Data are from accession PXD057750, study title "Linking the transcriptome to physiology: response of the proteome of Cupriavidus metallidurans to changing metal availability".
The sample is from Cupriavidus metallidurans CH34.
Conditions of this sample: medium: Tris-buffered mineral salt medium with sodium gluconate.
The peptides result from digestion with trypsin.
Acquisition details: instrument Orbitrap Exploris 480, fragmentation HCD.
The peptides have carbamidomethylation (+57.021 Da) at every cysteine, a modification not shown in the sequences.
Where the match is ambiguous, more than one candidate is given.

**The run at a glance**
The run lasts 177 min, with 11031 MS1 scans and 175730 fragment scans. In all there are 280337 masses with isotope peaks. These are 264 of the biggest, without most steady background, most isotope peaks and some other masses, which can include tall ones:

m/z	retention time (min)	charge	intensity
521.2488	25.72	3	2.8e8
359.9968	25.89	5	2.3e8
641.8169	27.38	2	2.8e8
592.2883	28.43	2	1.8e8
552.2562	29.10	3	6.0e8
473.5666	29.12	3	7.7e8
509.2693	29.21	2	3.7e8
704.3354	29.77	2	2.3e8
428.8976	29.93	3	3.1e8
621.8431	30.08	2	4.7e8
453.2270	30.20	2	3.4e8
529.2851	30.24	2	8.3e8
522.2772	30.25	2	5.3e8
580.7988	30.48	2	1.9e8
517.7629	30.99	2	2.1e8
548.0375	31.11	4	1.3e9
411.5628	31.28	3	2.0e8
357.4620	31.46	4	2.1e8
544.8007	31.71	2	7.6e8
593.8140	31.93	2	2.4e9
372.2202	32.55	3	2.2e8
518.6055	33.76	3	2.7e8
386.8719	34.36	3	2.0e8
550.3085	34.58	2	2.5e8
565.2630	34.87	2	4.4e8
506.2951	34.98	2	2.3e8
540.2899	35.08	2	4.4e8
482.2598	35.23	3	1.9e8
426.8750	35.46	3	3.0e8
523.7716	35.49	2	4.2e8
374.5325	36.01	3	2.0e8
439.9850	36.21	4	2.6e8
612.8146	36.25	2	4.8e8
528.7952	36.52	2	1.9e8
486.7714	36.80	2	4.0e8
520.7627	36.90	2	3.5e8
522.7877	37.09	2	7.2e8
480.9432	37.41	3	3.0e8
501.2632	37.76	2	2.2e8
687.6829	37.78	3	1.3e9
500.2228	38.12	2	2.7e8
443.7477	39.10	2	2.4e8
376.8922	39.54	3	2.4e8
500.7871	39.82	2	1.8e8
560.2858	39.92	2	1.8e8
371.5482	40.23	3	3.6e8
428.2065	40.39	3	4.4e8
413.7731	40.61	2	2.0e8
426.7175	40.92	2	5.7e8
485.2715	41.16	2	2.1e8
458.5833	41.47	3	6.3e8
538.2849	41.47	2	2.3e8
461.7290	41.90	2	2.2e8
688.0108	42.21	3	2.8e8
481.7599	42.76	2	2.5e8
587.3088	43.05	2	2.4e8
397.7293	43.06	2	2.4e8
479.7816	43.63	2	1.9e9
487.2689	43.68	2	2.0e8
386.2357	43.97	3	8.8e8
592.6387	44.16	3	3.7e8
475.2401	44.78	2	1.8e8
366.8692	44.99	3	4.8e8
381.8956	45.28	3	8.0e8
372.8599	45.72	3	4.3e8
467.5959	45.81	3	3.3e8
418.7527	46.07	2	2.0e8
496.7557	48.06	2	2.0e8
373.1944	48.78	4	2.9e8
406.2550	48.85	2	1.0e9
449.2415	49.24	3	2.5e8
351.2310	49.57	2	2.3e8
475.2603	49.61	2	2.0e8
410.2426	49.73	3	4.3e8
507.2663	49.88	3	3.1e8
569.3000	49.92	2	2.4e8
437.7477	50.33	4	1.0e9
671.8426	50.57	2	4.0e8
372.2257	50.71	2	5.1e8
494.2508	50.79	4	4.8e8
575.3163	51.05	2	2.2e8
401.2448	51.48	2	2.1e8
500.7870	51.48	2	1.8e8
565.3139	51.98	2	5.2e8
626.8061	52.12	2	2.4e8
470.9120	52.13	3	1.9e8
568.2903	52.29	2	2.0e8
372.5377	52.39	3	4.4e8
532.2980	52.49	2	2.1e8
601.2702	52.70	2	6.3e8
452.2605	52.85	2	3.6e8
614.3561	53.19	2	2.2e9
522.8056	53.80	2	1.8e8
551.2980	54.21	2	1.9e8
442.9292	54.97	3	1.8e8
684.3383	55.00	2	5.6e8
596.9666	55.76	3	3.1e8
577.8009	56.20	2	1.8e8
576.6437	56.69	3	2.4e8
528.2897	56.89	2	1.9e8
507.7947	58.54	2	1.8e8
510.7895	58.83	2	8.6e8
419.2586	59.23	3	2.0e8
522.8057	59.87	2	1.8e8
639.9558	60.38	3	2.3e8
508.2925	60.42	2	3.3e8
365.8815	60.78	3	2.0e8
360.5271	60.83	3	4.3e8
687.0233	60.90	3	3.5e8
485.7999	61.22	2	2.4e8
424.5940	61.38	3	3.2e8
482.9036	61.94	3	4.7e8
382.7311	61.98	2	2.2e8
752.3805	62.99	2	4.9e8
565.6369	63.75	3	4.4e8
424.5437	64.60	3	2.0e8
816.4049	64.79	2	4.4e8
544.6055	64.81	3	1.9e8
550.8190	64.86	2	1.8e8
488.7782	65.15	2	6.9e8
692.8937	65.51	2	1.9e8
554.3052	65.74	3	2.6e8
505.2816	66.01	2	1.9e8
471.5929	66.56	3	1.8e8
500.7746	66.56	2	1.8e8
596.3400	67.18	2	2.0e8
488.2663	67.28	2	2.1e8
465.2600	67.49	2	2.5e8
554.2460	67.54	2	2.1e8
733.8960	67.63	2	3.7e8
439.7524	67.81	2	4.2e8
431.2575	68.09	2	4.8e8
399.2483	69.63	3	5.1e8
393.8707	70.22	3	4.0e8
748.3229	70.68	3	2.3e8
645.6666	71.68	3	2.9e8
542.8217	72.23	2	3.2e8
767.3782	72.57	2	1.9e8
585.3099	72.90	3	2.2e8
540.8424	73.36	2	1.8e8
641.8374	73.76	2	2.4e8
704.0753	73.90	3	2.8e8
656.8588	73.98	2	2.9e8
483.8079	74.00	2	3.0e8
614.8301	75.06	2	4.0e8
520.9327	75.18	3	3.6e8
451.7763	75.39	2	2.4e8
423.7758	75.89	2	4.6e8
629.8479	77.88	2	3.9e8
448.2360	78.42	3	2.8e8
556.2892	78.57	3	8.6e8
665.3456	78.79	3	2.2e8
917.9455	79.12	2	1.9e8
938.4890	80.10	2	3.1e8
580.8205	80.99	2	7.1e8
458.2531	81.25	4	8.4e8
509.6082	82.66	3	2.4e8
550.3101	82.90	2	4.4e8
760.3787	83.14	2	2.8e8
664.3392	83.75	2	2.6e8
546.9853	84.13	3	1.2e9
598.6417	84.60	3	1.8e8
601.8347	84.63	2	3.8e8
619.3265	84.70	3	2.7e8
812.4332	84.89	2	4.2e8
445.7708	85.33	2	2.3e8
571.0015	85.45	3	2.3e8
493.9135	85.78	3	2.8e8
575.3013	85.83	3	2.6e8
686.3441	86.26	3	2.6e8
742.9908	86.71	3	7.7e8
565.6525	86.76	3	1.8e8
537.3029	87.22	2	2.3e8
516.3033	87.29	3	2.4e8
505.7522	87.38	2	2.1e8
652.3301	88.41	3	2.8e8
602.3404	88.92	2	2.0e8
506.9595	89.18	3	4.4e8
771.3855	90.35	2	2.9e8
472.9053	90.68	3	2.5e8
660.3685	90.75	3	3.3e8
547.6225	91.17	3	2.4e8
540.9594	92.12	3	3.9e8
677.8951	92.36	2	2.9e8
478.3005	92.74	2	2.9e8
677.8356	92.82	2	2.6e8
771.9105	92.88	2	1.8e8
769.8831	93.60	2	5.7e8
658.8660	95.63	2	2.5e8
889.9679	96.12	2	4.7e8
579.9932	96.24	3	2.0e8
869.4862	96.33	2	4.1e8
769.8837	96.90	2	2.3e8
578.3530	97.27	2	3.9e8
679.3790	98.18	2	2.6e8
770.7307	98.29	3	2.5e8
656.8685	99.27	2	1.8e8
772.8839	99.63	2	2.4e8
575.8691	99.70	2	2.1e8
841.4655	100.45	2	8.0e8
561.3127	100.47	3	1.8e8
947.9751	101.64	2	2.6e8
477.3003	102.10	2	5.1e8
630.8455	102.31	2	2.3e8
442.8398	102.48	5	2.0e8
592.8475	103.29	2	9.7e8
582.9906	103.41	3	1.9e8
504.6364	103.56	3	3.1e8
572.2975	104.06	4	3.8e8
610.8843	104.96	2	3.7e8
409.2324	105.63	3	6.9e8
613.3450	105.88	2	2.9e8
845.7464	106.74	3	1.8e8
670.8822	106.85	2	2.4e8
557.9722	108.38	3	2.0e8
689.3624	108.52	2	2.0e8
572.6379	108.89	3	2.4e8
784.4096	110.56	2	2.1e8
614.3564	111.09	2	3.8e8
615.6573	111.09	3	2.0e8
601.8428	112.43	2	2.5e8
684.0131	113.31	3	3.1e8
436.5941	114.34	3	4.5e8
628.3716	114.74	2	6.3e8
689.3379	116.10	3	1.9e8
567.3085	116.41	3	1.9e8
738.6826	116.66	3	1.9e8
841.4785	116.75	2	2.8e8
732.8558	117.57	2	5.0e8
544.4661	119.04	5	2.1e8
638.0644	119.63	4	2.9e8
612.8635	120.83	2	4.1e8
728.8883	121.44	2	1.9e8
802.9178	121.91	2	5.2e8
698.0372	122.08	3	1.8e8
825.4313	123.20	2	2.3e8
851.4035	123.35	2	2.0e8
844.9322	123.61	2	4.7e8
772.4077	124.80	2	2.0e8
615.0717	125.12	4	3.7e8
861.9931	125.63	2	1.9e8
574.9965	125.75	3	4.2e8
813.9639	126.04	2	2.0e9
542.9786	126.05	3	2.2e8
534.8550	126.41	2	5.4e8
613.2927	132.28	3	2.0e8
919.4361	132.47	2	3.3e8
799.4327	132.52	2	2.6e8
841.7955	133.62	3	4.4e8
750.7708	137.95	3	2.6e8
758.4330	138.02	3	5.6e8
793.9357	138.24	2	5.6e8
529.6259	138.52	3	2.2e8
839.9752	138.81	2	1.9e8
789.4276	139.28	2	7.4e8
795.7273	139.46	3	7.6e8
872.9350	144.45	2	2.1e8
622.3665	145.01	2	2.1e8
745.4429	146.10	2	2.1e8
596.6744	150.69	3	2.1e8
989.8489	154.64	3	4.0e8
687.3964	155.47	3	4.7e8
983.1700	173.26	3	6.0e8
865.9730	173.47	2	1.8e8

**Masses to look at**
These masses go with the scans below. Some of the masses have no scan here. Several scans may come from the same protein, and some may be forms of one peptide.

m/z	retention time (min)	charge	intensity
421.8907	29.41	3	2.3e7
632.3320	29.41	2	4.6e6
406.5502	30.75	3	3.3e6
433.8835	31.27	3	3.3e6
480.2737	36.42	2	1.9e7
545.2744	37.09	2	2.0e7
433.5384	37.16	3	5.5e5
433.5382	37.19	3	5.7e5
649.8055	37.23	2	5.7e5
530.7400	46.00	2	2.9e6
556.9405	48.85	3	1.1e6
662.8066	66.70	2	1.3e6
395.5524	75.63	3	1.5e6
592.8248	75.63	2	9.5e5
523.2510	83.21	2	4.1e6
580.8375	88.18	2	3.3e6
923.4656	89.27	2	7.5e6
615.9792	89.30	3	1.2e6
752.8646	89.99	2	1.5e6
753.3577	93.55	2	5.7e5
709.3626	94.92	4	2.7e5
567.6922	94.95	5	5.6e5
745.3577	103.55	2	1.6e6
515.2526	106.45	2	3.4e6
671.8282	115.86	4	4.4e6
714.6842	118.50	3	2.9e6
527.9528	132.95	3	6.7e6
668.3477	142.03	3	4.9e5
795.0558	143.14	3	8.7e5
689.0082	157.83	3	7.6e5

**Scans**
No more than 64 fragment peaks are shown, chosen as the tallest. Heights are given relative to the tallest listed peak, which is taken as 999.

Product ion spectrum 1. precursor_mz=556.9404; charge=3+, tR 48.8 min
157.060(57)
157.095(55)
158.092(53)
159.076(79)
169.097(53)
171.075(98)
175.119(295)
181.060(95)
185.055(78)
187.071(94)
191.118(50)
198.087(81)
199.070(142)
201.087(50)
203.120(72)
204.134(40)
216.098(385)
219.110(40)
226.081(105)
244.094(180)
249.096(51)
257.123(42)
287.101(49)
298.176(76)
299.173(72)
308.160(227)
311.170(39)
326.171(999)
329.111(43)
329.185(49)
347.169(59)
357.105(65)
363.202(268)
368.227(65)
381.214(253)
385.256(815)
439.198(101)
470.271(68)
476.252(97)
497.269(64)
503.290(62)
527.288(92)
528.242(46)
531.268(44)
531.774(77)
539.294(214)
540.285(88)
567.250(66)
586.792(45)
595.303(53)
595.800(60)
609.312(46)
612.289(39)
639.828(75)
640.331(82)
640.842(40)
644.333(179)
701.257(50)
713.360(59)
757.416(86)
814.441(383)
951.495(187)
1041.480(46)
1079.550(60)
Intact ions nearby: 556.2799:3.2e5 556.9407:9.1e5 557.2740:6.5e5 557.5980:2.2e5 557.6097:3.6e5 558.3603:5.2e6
Rank 1: NEFAQQHGLSGDPIR [99%]
Peak assignments: y1-17 158.092 | y1 175.119 | internal FA-28 191.118 | a2 216.098 | internal FA 219.110 | b2-18 226.081 | b2 244.094 | internal QQ 257.123 | internal DPI 326.171 | internal FAQ 347.169 | y3-17 368.227 | y3 385.256 | y9^2+ 476.252 | y10-18^2+ 531.268 | y10-17^2+ 531.774 | y5-18 539.294 | y10^2+ 540.285 | y11-18^2+ 595.303 | y11-17^2+ 595.800 | y12^2+ 639.828 | y12^2+ M+1 640.331 | y6 644.333 | y13^2+ 713.360 | y7 757.416 | y8 814.441 | y9 951.495 | y10 1079.550

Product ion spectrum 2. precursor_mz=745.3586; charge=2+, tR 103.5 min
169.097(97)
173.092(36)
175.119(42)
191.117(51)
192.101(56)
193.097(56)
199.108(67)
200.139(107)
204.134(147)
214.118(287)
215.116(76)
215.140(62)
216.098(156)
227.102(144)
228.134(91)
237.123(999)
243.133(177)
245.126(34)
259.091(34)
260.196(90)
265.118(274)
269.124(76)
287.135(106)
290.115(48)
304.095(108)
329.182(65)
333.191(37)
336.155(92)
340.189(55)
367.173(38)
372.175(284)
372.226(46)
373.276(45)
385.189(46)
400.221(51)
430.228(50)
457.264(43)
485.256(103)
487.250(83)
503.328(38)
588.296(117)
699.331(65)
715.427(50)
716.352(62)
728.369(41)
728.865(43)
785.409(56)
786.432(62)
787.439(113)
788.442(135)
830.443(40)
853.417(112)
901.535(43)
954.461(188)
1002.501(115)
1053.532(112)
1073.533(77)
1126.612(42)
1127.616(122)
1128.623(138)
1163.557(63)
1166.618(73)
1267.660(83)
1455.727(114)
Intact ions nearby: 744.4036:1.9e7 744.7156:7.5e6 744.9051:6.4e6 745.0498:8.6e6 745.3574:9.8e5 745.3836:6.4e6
Rank 1: MGDLAGN[Deamidated]DIGWAIR [80%]
Peak assignments: y1 175.119 | b3 304.095 | y6 715.427 | y7 830.443 | y9 1002.501 | y10 1073.533

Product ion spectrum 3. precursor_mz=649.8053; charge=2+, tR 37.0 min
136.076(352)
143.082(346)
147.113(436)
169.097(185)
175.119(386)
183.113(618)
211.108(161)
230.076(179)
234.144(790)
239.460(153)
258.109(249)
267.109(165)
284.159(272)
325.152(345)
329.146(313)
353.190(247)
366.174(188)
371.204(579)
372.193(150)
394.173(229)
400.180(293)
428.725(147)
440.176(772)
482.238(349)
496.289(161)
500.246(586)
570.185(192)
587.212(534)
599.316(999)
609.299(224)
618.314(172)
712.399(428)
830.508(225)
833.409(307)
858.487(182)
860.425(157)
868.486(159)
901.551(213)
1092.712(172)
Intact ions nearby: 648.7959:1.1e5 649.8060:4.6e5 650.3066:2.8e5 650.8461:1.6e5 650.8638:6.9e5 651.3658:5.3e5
Rank 1: [Gln->pyro-Glu]-QVNDM[Oxidation]IVEHSK [99%]
Peak assignments: y1 147.113 | a2 183.113 | b2 211.108 | internal ND 230.076 | y2 234.144 | internal EH 267.109 | b3 325.152 | internal VND 329.146 | y3-18 353.190 | internal VEH 366.174 | y3 371.204 | b4 440.176 | y4-18 482.238 | y4 500.246 | b5-17 570.185 | b5 587.212 | y5 599.316 | y6 712.399

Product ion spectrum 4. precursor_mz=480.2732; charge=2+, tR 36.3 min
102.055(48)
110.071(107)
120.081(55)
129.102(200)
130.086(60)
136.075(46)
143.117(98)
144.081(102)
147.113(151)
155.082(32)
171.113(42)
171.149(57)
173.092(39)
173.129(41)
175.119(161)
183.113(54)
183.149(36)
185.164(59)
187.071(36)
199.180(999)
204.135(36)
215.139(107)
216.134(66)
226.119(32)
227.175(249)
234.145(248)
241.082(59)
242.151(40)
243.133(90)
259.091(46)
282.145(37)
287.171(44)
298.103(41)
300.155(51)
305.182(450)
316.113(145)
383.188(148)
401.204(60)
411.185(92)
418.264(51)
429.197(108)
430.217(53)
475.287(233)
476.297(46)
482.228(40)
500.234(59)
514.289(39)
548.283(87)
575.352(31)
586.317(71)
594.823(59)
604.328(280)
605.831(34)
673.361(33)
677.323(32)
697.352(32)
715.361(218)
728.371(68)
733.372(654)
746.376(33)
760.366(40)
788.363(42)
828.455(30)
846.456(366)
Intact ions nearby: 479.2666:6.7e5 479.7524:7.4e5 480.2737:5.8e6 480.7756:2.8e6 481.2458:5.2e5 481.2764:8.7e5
Rank 1: ILEEGIASK [99%]
Peak assignments: imm. E 102.055 | y1-18 129.102 | y1-17 130.086 | internal GI-28 143.117 | y1 147.113 | internal GI 171.113 | internal EG 187.071 | a2 199.180 | internal LE-28 215.139 | y2-18 216.134 | b2 227.175 | y2 234.145 | internal EE-18 241.082 | internal GIA 242.151 | internal LE 243.133 | internal EE 259.091 | internal EGI-18 282.145 | y3-18 287.171 | internal EEG-18 298.103 | internal EGI 300.155 | y3 305.182 | internal EEG 316.113 | y4 418.264 | internal LEEG 429.197 | y5 475.287 | y6-18 586.317 | y6 604.328 | y7-18 715.361 | y7 733.372 | y8 846.456

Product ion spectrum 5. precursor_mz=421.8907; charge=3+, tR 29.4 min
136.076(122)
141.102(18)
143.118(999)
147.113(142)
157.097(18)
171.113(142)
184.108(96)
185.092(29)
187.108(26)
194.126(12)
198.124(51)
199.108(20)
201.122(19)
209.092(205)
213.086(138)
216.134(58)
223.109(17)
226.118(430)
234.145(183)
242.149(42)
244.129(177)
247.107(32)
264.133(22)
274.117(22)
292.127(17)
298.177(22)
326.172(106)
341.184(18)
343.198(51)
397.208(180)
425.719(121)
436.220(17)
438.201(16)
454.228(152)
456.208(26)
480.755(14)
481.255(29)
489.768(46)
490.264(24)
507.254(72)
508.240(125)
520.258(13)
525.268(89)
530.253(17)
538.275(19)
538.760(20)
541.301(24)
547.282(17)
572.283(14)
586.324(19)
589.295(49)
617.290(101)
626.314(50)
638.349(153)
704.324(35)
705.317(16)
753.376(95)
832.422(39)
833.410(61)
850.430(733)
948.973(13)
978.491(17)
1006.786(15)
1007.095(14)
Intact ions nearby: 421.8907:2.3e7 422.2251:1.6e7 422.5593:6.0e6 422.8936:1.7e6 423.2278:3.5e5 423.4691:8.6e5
Rank 1: AVDKPDIQYSK [99%]
Peak assignments: imm. Y 136.076 | a2 143.118 | y1 147.113 | b2 171.113 | internal PD-28 185.092 | y3^2+ 199.108 | internal PD 213.086 | y2-18 216.134 | y2 234.145 | internal IQ 242.149 | internal DK 244.129 | internal QY-28 264.133 | internal QY 292.127 | internal PDI 326.172 | internal DKP 341.184 | internal VDK 343.198 | y3 397.208 | y7^2+ 425.719 | internal PDIQ 454.228 | internal DKPD 456.208 | y8-17^2+ 481.255 | y8^2+ 489.768 | y4-18 507.254 | y4-17 508.240 | y4 525.268 | y9-18^2+ 538.275 | y9^2+ 547.282 | internal PDIQY 617.290 | b6 626.314 | y5 638.349 | internal PDIQYS 704.324 | y6 753.376 | y7-18 832.422 | y7-17 833.410 | y7 850.430

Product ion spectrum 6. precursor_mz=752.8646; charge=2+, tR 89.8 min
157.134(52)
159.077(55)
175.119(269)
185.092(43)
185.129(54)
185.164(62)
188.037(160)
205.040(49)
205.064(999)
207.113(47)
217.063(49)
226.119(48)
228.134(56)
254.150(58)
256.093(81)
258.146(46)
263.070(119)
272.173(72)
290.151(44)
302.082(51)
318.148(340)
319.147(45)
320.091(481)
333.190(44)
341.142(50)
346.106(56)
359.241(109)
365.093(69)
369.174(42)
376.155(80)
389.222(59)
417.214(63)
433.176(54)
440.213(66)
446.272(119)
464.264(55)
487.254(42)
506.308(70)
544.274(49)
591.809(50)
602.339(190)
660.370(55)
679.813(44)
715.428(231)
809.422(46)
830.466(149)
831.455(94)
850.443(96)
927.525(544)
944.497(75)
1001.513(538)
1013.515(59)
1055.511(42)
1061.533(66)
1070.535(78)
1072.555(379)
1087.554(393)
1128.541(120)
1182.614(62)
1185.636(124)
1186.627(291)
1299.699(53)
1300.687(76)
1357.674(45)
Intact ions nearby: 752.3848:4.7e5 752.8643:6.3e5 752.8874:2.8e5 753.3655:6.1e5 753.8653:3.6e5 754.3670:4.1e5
Rank 1: M[Oxidation]GDLAGNDIGWAIR [99%]
Peak assignments: internal LA-28 157.134 | y1 175.119 | internal LA 185.129 | b2 205.064 | b3-64 256.093 | b3-18 302.082 | b3 320.091 | y3 359.241 | b4-64 369.174 | b4 433.176 | b5-64 440.213 | y5 602.339 | y6 715.428 | y8 944.497 | y9 1001.513 | y10 1072.555 | y11 1185.636 | y13 1357.674

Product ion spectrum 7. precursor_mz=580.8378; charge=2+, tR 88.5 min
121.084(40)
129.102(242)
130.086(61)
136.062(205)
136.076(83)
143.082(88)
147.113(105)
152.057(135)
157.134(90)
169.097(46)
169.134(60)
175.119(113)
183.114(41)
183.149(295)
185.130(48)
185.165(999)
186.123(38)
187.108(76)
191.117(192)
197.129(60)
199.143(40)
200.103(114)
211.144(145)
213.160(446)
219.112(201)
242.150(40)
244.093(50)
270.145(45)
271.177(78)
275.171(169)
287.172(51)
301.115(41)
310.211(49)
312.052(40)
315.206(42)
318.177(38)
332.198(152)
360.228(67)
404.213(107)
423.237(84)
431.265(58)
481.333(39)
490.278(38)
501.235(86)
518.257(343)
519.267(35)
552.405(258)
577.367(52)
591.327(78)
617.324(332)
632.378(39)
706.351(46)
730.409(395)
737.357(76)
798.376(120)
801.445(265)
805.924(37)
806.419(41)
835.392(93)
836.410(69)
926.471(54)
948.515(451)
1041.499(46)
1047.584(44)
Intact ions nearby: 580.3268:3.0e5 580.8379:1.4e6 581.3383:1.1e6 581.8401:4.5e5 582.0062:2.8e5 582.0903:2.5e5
Rank 1: LVFALVNEGAK [99%]
Peak assignments: y1-18 129.102 | y1-17 130.086 | y1 147.113 | a2 185.165 | internal FA-28 191.117 | b2 213.160 | internal FA 219.112 | internal NE 244.093 | y3 275.171 | internal NEG 301.115 | internal FAL 332.198 | b3 360.228 | y4 404.213 | b4 431.265 | y5-17 501.235 | y5 518.257 | y6 617.324 | y7 730.409 | y8 801.445 | y9 948.515 | y10 1047.584

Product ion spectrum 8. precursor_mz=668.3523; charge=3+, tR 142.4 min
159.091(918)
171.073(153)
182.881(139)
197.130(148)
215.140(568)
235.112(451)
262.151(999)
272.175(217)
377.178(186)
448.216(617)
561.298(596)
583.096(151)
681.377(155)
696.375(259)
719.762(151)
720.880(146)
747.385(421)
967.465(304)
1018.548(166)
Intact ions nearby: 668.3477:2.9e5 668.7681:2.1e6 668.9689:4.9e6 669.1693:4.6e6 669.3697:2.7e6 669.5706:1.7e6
Rank 1: ELGLPHLYLGYWIADSR [90%]
Peak assignments: imm. W 159.091 | a2 215.140 | y2 262.151 | y3 377.178 | y4 448.216 | y5 561.298 | internal PHLYLG 681.377 | y6 747.385 | y8 967.465

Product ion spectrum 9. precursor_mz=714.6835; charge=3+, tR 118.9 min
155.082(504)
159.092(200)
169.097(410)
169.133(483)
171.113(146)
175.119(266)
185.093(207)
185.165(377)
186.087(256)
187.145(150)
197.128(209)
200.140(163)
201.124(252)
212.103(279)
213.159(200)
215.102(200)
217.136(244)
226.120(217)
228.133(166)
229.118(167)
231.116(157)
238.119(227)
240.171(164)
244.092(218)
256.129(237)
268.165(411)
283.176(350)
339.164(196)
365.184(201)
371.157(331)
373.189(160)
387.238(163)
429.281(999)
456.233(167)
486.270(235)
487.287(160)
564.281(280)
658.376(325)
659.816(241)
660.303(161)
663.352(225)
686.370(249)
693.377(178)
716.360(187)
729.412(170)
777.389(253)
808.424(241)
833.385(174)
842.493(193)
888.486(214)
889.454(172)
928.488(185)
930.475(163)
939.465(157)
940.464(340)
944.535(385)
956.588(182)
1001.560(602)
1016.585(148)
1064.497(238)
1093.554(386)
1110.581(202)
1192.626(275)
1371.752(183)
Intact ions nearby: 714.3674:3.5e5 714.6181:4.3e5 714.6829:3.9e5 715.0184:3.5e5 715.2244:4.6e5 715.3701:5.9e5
Rank 1: GGPMLYADQVGLYNVAQSMK [90%]
Peak assignments: b3 212.103 | y4-18^2+ 238.119 | y3 365.184 | b5 456.233 | y5 564.281 | y6 663.352 | y7 777.389 | y8 940.464 | y10-17 1093.554 | y10 1110.581 | y11-17 1192.626

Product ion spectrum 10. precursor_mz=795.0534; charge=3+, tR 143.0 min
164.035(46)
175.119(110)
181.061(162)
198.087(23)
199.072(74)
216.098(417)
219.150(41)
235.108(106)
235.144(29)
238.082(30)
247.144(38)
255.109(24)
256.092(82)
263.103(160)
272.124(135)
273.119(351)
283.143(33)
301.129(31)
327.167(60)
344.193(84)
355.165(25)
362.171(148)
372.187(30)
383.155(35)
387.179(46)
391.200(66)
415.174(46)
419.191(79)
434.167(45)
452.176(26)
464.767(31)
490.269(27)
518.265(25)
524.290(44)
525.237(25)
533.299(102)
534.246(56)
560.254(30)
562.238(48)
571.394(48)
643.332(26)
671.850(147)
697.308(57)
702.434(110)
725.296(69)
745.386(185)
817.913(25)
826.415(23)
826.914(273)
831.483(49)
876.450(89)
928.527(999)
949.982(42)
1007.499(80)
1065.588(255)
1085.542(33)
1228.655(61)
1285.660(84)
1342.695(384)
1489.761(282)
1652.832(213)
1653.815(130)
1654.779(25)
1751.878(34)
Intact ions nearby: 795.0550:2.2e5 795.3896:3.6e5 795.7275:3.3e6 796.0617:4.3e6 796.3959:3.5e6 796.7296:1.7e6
Rank 1: no peptide assigned
Several fragments fit a peptide of similar m/z: SQGVDFVYFGGYHPEMGLLLR [z=3] - y1 175.119 | b2 216.098 | b3 273.119 | b4 372.187 | y5 571.394 | y6 702.434 | y8 928.527 | y9 1065.588 | y10 1228.655 | y12 1342.695 | y13 1489.761 | y14 1652.832

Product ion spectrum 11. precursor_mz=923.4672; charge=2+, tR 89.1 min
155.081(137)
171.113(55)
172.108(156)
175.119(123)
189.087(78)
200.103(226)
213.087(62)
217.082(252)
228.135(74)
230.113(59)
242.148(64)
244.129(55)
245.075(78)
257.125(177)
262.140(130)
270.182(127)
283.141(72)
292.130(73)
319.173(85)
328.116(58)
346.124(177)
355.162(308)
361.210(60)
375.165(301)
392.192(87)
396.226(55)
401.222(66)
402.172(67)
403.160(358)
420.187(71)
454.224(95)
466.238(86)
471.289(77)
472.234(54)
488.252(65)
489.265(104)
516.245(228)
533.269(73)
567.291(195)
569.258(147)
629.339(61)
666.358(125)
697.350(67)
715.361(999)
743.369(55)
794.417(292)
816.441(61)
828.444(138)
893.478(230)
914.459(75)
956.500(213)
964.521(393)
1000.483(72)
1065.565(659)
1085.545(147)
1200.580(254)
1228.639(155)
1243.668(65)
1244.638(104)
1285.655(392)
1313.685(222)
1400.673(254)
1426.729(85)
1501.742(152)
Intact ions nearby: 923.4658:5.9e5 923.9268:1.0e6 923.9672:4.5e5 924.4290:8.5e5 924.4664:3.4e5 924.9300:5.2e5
Rank 1: QAGYLLDEGALPEQVDK [99%]
Peak assignments: a2 172.108 | b2 200.103 | internal QV 228.135 | internal GAL 242.148 | y2-18 244.129 | internal DE 245.075 | b3 257.125 | y2 262.140 | internal AGY 292.130 | internal PEQ 355.162 | y3 361.210 | a4 392.192 | b4-18 402.172 | b4-17 403.160 | b4 420.187 | y4-17 472.234 | y4 489.265 | b5-17 516.245 | b5 533.269 | internal PEQVD 569.258 | b6-17 629.339 | y6-18 697.350 | y6 715.361 | b7-18 743.369 | y7 828.444 | prec-18^2+ 914.459 | y9 956.500 | b10-18 1000.483 | y10 1085.545 | y11 1200.580 | b12 1228.639 | y13 1426.729
Likely also present: TDETDGYTAVQVTFGSR [z=2] - y1 175.119 | b2 217.082 | y3 319.173 | b3 346.124 | y4 466.238 | y5 567.291 | y6 666.358 | y7 794.417 | y8 893.478 | y9 964.521 | y10 1065.565 | y12 1285.655 | y13 1400.673

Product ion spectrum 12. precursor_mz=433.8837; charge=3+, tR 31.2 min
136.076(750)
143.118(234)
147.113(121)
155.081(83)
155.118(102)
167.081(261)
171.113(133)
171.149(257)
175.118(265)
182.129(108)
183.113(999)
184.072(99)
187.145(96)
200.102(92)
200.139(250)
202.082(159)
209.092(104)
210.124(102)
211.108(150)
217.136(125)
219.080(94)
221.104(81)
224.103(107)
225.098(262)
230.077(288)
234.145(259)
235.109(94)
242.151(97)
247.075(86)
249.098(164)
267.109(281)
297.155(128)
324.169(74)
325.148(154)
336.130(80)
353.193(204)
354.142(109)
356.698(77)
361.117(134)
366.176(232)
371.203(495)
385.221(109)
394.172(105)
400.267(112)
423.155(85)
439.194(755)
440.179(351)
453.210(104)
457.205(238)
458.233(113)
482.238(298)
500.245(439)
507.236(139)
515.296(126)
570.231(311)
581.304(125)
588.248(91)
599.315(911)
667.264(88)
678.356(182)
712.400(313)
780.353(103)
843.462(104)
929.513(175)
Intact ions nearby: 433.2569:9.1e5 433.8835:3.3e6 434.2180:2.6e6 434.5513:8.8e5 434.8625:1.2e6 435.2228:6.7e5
Compared with scan 3, this peptide measures about 1.03 Da heavier. Recurring here: that scan's y1, y2, y3, y4, y5 and y6. Shifted by that mass: that scan's b5 to 588.248.
Rank 1: QVNDMIVEHSK [99%]
Peak assignments: y1 147.113 | a2 200.139 | internal ND-28 202.082 | b2-18 210.124 | b2-17 211.108 | internal DM-28 219.080 | internal HS 225.098 | internal ND 230.077 | y2 234.145 | internal DM 247.075 | internal EH-18 249.098 | internal EH 267.109 | b3-18 324.169 | b3-17 325.148 | internal EHS-18 336.130 | y3-18 353.193 | internal EHS 354.142 | y6^2+ 356.698 | internal NDM 361.117 | internal VEH 366.176 | y3 371.203 | b4-18 439.194 | b4-17 440.179 | internal VEHS 453.210 | b4 457.205 | y4-18 482.238 | y4 500.245 | b5-18 570.231 | y5-18 581.304 | b5 588.248 | y5 599.315 | y6 712.400

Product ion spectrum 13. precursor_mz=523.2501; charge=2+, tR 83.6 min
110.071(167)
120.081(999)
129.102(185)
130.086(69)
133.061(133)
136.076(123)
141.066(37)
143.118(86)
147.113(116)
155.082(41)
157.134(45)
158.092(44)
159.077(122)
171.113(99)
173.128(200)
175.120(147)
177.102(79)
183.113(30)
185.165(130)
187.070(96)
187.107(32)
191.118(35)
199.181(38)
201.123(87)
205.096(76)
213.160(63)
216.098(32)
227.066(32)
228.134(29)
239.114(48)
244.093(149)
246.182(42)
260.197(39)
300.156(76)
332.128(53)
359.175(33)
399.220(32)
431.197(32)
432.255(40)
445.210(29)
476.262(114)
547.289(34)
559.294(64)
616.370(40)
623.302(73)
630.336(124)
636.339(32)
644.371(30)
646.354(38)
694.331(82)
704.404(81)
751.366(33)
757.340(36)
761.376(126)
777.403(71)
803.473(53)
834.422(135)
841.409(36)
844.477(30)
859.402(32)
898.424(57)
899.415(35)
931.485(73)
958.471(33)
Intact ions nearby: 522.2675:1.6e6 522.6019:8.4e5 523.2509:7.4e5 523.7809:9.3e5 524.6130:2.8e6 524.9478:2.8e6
Rank 1: FGFAM[Oxidation]GPFR [99%]
Peak assignments: imm. F 120.081 | y1-17 158.092 | y1 175.120 | a2 177.102 | b2 205.096 | y4 476.262 | y5 623.302 | y6-64 630.336 | y6 694.331 | y7-64 777.403 | y8-64 834.422 | y7 841.409 | y8 898.424

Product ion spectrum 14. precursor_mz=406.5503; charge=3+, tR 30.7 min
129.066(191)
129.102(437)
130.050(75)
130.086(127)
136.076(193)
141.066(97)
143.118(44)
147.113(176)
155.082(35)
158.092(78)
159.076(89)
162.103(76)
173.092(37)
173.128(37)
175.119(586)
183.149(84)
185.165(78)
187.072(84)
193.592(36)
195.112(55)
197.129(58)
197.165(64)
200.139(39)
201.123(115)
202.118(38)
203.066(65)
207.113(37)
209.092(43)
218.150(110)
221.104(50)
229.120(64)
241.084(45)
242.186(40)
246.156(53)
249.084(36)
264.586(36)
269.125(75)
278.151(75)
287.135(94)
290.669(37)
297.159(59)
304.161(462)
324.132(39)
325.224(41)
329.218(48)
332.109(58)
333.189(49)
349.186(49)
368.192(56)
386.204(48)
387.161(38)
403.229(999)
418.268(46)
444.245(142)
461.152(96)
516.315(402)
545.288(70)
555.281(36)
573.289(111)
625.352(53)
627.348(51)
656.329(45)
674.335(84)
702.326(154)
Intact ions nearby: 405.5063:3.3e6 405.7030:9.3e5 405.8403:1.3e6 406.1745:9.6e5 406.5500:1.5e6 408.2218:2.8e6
Rank 1: KISDEEIVER [99%]
Peak assignments: y1-17 158.092 | internal IS-28 173.128 | y1 175.119 | internal IS 201.123 | y3^2+ 202.118 | internal SD 203.066 | internal VE 229.120 | b2 242.186 | y2-17 287.135 | y2 304.161 | b3 329.218 | internal SDE 332.109 | y3-17 386.204 | y3 403.229 | b4 444.245 | internal SDEE 461.152 | y4 516.315 | a5 545.288 | b5-18 555.281 | b5 573.289 | y5-18 627.348 | a6 674.335 | b6 702.326

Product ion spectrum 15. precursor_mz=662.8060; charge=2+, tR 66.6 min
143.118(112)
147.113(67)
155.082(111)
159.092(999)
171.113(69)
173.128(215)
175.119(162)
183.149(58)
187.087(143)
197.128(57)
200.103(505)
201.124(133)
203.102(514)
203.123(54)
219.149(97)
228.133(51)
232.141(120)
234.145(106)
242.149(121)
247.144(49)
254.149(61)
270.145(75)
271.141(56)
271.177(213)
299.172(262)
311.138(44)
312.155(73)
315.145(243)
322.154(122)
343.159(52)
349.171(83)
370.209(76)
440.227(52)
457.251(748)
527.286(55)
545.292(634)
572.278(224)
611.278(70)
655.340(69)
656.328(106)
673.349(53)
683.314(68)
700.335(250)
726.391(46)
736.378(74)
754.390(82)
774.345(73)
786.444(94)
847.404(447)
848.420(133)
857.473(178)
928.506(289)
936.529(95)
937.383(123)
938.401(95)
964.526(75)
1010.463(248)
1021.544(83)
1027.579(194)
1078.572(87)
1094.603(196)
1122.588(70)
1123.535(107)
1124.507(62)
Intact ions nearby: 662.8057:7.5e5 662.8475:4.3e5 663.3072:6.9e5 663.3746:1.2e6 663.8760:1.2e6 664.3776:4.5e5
Rank 1: GAWYFQN[Deamidated]GPQR [99%]
Peak assignments: imm. W 159.092 | y1 175.119 | b3 315.145 | y4-17 440.227 | y4 457.251 | y5 572.278 | y6-17 683.314 | y6 700.335 | y7 847.404 | y8 1010.463

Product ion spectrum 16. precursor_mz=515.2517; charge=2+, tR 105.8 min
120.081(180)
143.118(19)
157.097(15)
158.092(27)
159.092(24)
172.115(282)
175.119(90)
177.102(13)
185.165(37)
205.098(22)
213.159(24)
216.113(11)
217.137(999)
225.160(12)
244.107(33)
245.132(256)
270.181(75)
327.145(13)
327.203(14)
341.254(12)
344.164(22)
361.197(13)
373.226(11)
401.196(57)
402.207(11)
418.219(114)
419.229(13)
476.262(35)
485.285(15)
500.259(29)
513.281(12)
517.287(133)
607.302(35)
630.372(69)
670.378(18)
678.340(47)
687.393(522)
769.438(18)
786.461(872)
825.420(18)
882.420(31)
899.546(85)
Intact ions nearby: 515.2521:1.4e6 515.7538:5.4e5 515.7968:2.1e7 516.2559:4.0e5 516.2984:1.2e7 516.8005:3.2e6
Compared with scan 13, the neutral mass is about 16.00 Da lighter. The peaks in common include that scan's b2, y1 and y4. Moved by the same mass: that scan's y5 to 607.302, y6 to 678.340.
Rank 1: FGFAMGPFR [90%]
Peak assignments: imm. F 120.081 | y1-17 158.092 | y1 175.119 | a2 177.102 | b2 205.098 | y4 476.262 | y5 607.302 | y6 678.340
Likely also present: MIVGLVGWR [z=2] - b2 245.132 | y2 361.197 | y3 418.219 | y4 517.287 | y5 630.372 | y6 687.393 | y7 786.461 | y8 899.546

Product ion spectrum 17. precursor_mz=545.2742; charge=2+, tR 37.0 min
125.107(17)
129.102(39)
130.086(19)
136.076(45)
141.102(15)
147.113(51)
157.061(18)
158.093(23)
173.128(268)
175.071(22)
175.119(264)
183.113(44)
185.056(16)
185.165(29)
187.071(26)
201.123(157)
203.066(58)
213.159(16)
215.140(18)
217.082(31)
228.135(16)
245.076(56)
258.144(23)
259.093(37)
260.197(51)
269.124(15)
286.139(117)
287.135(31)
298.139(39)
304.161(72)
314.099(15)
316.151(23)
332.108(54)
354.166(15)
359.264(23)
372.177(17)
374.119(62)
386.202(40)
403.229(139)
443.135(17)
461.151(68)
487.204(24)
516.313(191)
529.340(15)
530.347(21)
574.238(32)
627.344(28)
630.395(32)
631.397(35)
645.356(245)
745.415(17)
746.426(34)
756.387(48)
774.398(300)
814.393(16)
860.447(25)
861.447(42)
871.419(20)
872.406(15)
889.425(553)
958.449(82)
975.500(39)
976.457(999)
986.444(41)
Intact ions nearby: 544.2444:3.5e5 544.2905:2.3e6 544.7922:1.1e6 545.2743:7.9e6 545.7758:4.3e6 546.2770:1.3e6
Relative to scan 14, the neutral mass is about 128.10 Da lighter. Shared peaks include that scan's y1, y2, y3 and y4. Moved by the same mass: scan 14's b3 to 201.123 (b2 here), b4 to 316.151 (b3 here), b6 to 574.238 (b5 here).
Rank 1: ISDEEIVER [99%]
Peak assignments: y1-17 158.093 | a2 173.128 | internal SD-28 175.071 | y1 175.119 | b2-18 183.113 | internal SD-18 185.056 | internal IV-28 185.165 | b2 201.123 | internal SD 203.066 | internal IV 213.159 | internal DE-28 217.082 | internal DE 245.076 | internal EE 259.093 | y2-17 287.135 | b3-18 298.139 | y2 304.161 | internal SDE-18 314.099 | b3 316.151 | internal SDE 332.108 | internal EEI-18 354.166 | internal EEI 372.177 | internal DEE 374.119 | y3-17 386.202 | y3 403.229 | internal SDEE 461.151 | internal DEEI 487.204 | y4 516.313 | b5 574.238 | y5-18 627.344 | y5 645.356 | y6-18 756.387 | y6 774.398 | y7-18 871.419 | y7-17 872.406 | y7 889.425 | y8-18 958.449 | y8 976.457

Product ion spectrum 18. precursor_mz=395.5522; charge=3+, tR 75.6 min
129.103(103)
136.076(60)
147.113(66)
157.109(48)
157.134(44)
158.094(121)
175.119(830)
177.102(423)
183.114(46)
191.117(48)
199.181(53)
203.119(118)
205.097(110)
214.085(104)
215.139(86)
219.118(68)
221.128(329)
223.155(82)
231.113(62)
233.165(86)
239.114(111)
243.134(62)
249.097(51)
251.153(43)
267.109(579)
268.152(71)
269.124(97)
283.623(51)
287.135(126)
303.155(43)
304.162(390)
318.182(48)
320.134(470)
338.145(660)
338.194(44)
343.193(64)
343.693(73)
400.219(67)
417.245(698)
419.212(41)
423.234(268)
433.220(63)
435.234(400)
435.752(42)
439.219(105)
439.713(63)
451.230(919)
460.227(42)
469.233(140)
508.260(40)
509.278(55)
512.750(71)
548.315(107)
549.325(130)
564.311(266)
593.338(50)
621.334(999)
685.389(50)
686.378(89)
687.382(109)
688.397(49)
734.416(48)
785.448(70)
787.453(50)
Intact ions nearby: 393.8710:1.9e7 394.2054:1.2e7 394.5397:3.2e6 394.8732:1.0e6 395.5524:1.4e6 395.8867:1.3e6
Rank 1: HEALIGFIER [99%]
Peak assignments: y1-18 157.109 | y1-17 158.094 | y1 175.119 | internal GF-28 177.102 | internal GF 205.097 | internal IE-28 215.139 | a2 239.114 | internal IE 243.134 | b2-18 249.097 | b2 267.109 | y2-17 287.135 | y2 304.162 | internal IGF 318.182 | b3-18 320.134 | b3 338.145 | y3-17 400.219 | y3 417.245 | a4 423.234 | b4-18 433.220 | b4 451.230 | b5 564.311 | a6 593.338 | b6 621.334 | y6 734.416

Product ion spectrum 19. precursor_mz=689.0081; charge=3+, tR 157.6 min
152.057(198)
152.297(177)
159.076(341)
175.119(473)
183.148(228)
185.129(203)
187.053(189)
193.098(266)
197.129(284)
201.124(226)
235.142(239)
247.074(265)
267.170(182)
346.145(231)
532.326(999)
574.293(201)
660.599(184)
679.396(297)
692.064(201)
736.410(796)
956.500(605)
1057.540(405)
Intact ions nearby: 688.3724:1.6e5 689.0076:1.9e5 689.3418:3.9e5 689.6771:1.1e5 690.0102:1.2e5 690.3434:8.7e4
Rank 1: ASDIDMVYLTGYGFPLFR [90%]
Peak assignments: b2 159.076 | y1 175.119 | internal DM 247.074 | internal DMV 346.145 | y4 532.326 | y5 679.396 | y6 736.410 | y8 956.500 | y9 1057.540

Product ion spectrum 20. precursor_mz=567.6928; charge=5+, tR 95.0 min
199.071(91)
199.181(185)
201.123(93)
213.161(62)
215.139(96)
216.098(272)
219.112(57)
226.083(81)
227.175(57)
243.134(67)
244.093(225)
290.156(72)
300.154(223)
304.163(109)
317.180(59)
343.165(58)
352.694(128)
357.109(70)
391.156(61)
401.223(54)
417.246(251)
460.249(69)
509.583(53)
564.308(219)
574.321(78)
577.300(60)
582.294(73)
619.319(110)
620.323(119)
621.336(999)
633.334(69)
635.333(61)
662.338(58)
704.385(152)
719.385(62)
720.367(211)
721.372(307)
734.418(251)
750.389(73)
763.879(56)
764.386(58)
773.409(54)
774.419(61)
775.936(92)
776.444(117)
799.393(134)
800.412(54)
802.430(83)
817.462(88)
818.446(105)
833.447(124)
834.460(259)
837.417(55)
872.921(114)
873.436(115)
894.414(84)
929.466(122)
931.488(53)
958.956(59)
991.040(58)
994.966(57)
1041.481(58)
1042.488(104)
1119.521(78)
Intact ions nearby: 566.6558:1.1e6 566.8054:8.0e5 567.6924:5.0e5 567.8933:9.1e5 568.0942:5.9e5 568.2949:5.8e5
Against scan 18, the neutral mass is about 1649.79 Da heavier. The peaks in common include scan 18's y2, y3 and y6.
Rank 1: NEFAQQHGLSGDPIRHEALIGFIER [90%]
Peak assignments: a2 216.098 | b2-18 226.083 | b2 244.093 | y2 304.163 | b3 391.156 | y3 417.246 | y4 564.308 | y5 621.336 | internal PIRHEA 704.385 | y6 734.418 | y13^2+ 775.936 | y13^2+ M+1 776.444 | y14^2+ 833.447 | b16^2+ 894.414 | b17^2+ 958.956 | b19-17^2+ 1042.488

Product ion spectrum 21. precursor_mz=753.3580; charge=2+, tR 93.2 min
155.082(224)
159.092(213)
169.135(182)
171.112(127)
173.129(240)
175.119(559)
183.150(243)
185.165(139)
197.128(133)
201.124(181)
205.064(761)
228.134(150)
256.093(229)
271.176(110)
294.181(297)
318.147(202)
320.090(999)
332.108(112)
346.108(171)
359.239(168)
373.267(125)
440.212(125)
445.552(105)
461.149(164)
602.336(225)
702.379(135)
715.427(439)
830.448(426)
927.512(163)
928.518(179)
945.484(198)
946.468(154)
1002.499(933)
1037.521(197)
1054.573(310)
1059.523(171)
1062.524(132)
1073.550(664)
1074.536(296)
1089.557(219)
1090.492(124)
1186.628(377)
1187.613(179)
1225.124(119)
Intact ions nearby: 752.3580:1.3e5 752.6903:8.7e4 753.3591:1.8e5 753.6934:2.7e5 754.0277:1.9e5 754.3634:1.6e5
Against scan 6, the neutral mass is about 0.99 Da heavier. Shared peaks include that scan's b2, b3, y1, y3, y5 and y6. Moved by the same mass: that scan's y8 to 945.484, y9 to 1002.499, y10 to 1073.550, y11 to 1186.628.
Rank 1: M[Oxidation]GDLAGN[Deamidated]DIGWAIR [99%]
Peak assignments: imm. W 159.092 | internal IG 171.112 | y1 175.119 | b2 205.064 | b3-64 256.093 | y2-17 271.176 | b3 320.090 | y3 359.239 | b5-64 440.212 | y5 602.336 | y6 715.427 | y7 830.448 | y8 945.484 | y9 1002.499 | y10 1073.550 | y11 1186.628

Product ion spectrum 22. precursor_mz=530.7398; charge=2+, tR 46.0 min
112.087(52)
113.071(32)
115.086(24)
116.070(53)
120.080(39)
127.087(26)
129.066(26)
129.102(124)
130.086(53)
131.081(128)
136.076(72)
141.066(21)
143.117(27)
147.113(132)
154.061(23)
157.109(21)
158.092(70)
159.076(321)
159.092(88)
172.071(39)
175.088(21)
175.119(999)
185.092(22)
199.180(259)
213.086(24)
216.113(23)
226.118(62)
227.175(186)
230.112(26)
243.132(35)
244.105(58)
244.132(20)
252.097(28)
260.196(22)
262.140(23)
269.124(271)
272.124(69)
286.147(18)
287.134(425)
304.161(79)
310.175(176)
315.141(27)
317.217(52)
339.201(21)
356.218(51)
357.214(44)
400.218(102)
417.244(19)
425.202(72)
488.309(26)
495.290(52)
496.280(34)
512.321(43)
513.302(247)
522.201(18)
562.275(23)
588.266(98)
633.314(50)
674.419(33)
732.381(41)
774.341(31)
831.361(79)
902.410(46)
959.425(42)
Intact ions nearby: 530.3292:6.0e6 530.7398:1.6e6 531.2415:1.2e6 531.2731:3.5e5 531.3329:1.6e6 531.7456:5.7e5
Rank 1: TGAGWYDYK [99%]
Peak assignments: y1-18 129.102 | y1-17 130.086 | a2 131.081 | imm. Y 136.076 | b2-18 141.066 | y1 147.113 | b2 159.076 | imm. W 159.092 | b3 230.112 | b4-18 269.124 | b4 287.134 | y2 310.175 | y3 425.202 | y4 588.266 | y5 774.341 | y6 831.361 | y7 902.410 | y8 959.425

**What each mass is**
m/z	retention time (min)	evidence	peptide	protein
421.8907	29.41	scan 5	AVDKPDIQYSK	fadB
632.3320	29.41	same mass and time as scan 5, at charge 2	AVDKPDIQYSK	fadB
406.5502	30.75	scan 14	KISDEEIVER	fadB
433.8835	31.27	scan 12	QVNDMIVEHSK	fadB
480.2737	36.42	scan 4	ILEEGIASK	fadB
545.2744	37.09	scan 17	ISDEEIVER	fadB
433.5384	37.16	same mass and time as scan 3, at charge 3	[Gln->pyro-Glu]-QVNDM[Oxidation]IVEHSK	fadB
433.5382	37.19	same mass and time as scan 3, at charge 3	[Gln->pyro-Glu]-QVNDM[Oxidation]IVEHSK	fadB
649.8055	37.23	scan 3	[Gln->pyro-Glu]-QVNDM[Oxidation]IVEHSK	fadB
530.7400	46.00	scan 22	TGAGWYDYK	fadB
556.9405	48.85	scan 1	NEFAQQHGLSGDPIR	DUF2946 family protein (Q1LR52)
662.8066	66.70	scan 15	GAWYFQN[Deamidated]GPQR	DUF2946 family protein (Q1LR52)
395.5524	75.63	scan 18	HEALIGFIER	DUF2946 family protein (Q1LR52)
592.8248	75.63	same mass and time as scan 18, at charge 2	HEALIGFIER	DUF2946 family protein (Q1LR52)
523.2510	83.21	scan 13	FGFAM[Oxidation]GPFR	fadB
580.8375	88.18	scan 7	LVFALVNEGAK	fadB
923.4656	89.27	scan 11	QAGYLLDEGALPEQVDK	fadB
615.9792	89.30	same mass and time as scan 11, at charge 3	QAGYLLDEGALPEQVDK	fadB
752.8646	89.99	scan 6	M[Oxidation]GDLAGNDIGWAIR	fadB
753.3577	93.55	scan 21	M[Oxidation]GDLAGN[Deamidated]DIGWAIR	fadB
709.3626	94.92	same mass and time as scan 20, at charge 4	NEFAQQHGLSGDPIRHEALIGFIER	DUF2946 family protein (Q1LR52)
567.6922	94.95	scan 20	NEFAQQHGLSGDPIRHEALIGFIER	DUF2946 family protein (Q1LR52)
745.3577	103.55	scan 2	MGDLAGN[Deamidated]DIGWAIR (uncertain)	fadB, if the peptide is right
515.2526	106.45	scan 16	FGFAMGPFR	fadB
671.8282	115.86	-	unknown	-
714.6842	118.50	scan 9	GGPMLYADQVGLYNVAQSMK	fadB
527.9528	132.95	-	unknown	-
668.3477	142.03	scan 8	ELGLPHLYLGYWIADSR	bpt
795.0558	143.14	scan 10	unknown	-
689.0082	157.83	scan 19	ASDIDMVYLTGYGFPLFR	fadB

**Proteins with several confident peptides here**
- Scans 1, 15, 18 and 20: 4 peptides of DUF2946 family protein (Rmet_0488, Q1LR52). These scans cover residues 34-58 and 66-76 of its 190 residues.
- Scans 3, 4, 5, 6, 7, 9, 11, 12, 13, 14, 16, 17, 19, 21 and 22: 12 peptides of Fused 3-hydroxybutyryl-CoA epimerase and delta(3)-cis-delta(2)-trans-enoyl-CoA isomerase and enoyl-CoA hydratase 3-hydroxyacyl-CoA dehydrogenase (fadB, Q1LM92). These scans cover residues 488-504, 509-531, 535-545, 560-568, 579-589 and 597-664 of its 693 residues. Scan 2 may belong here too.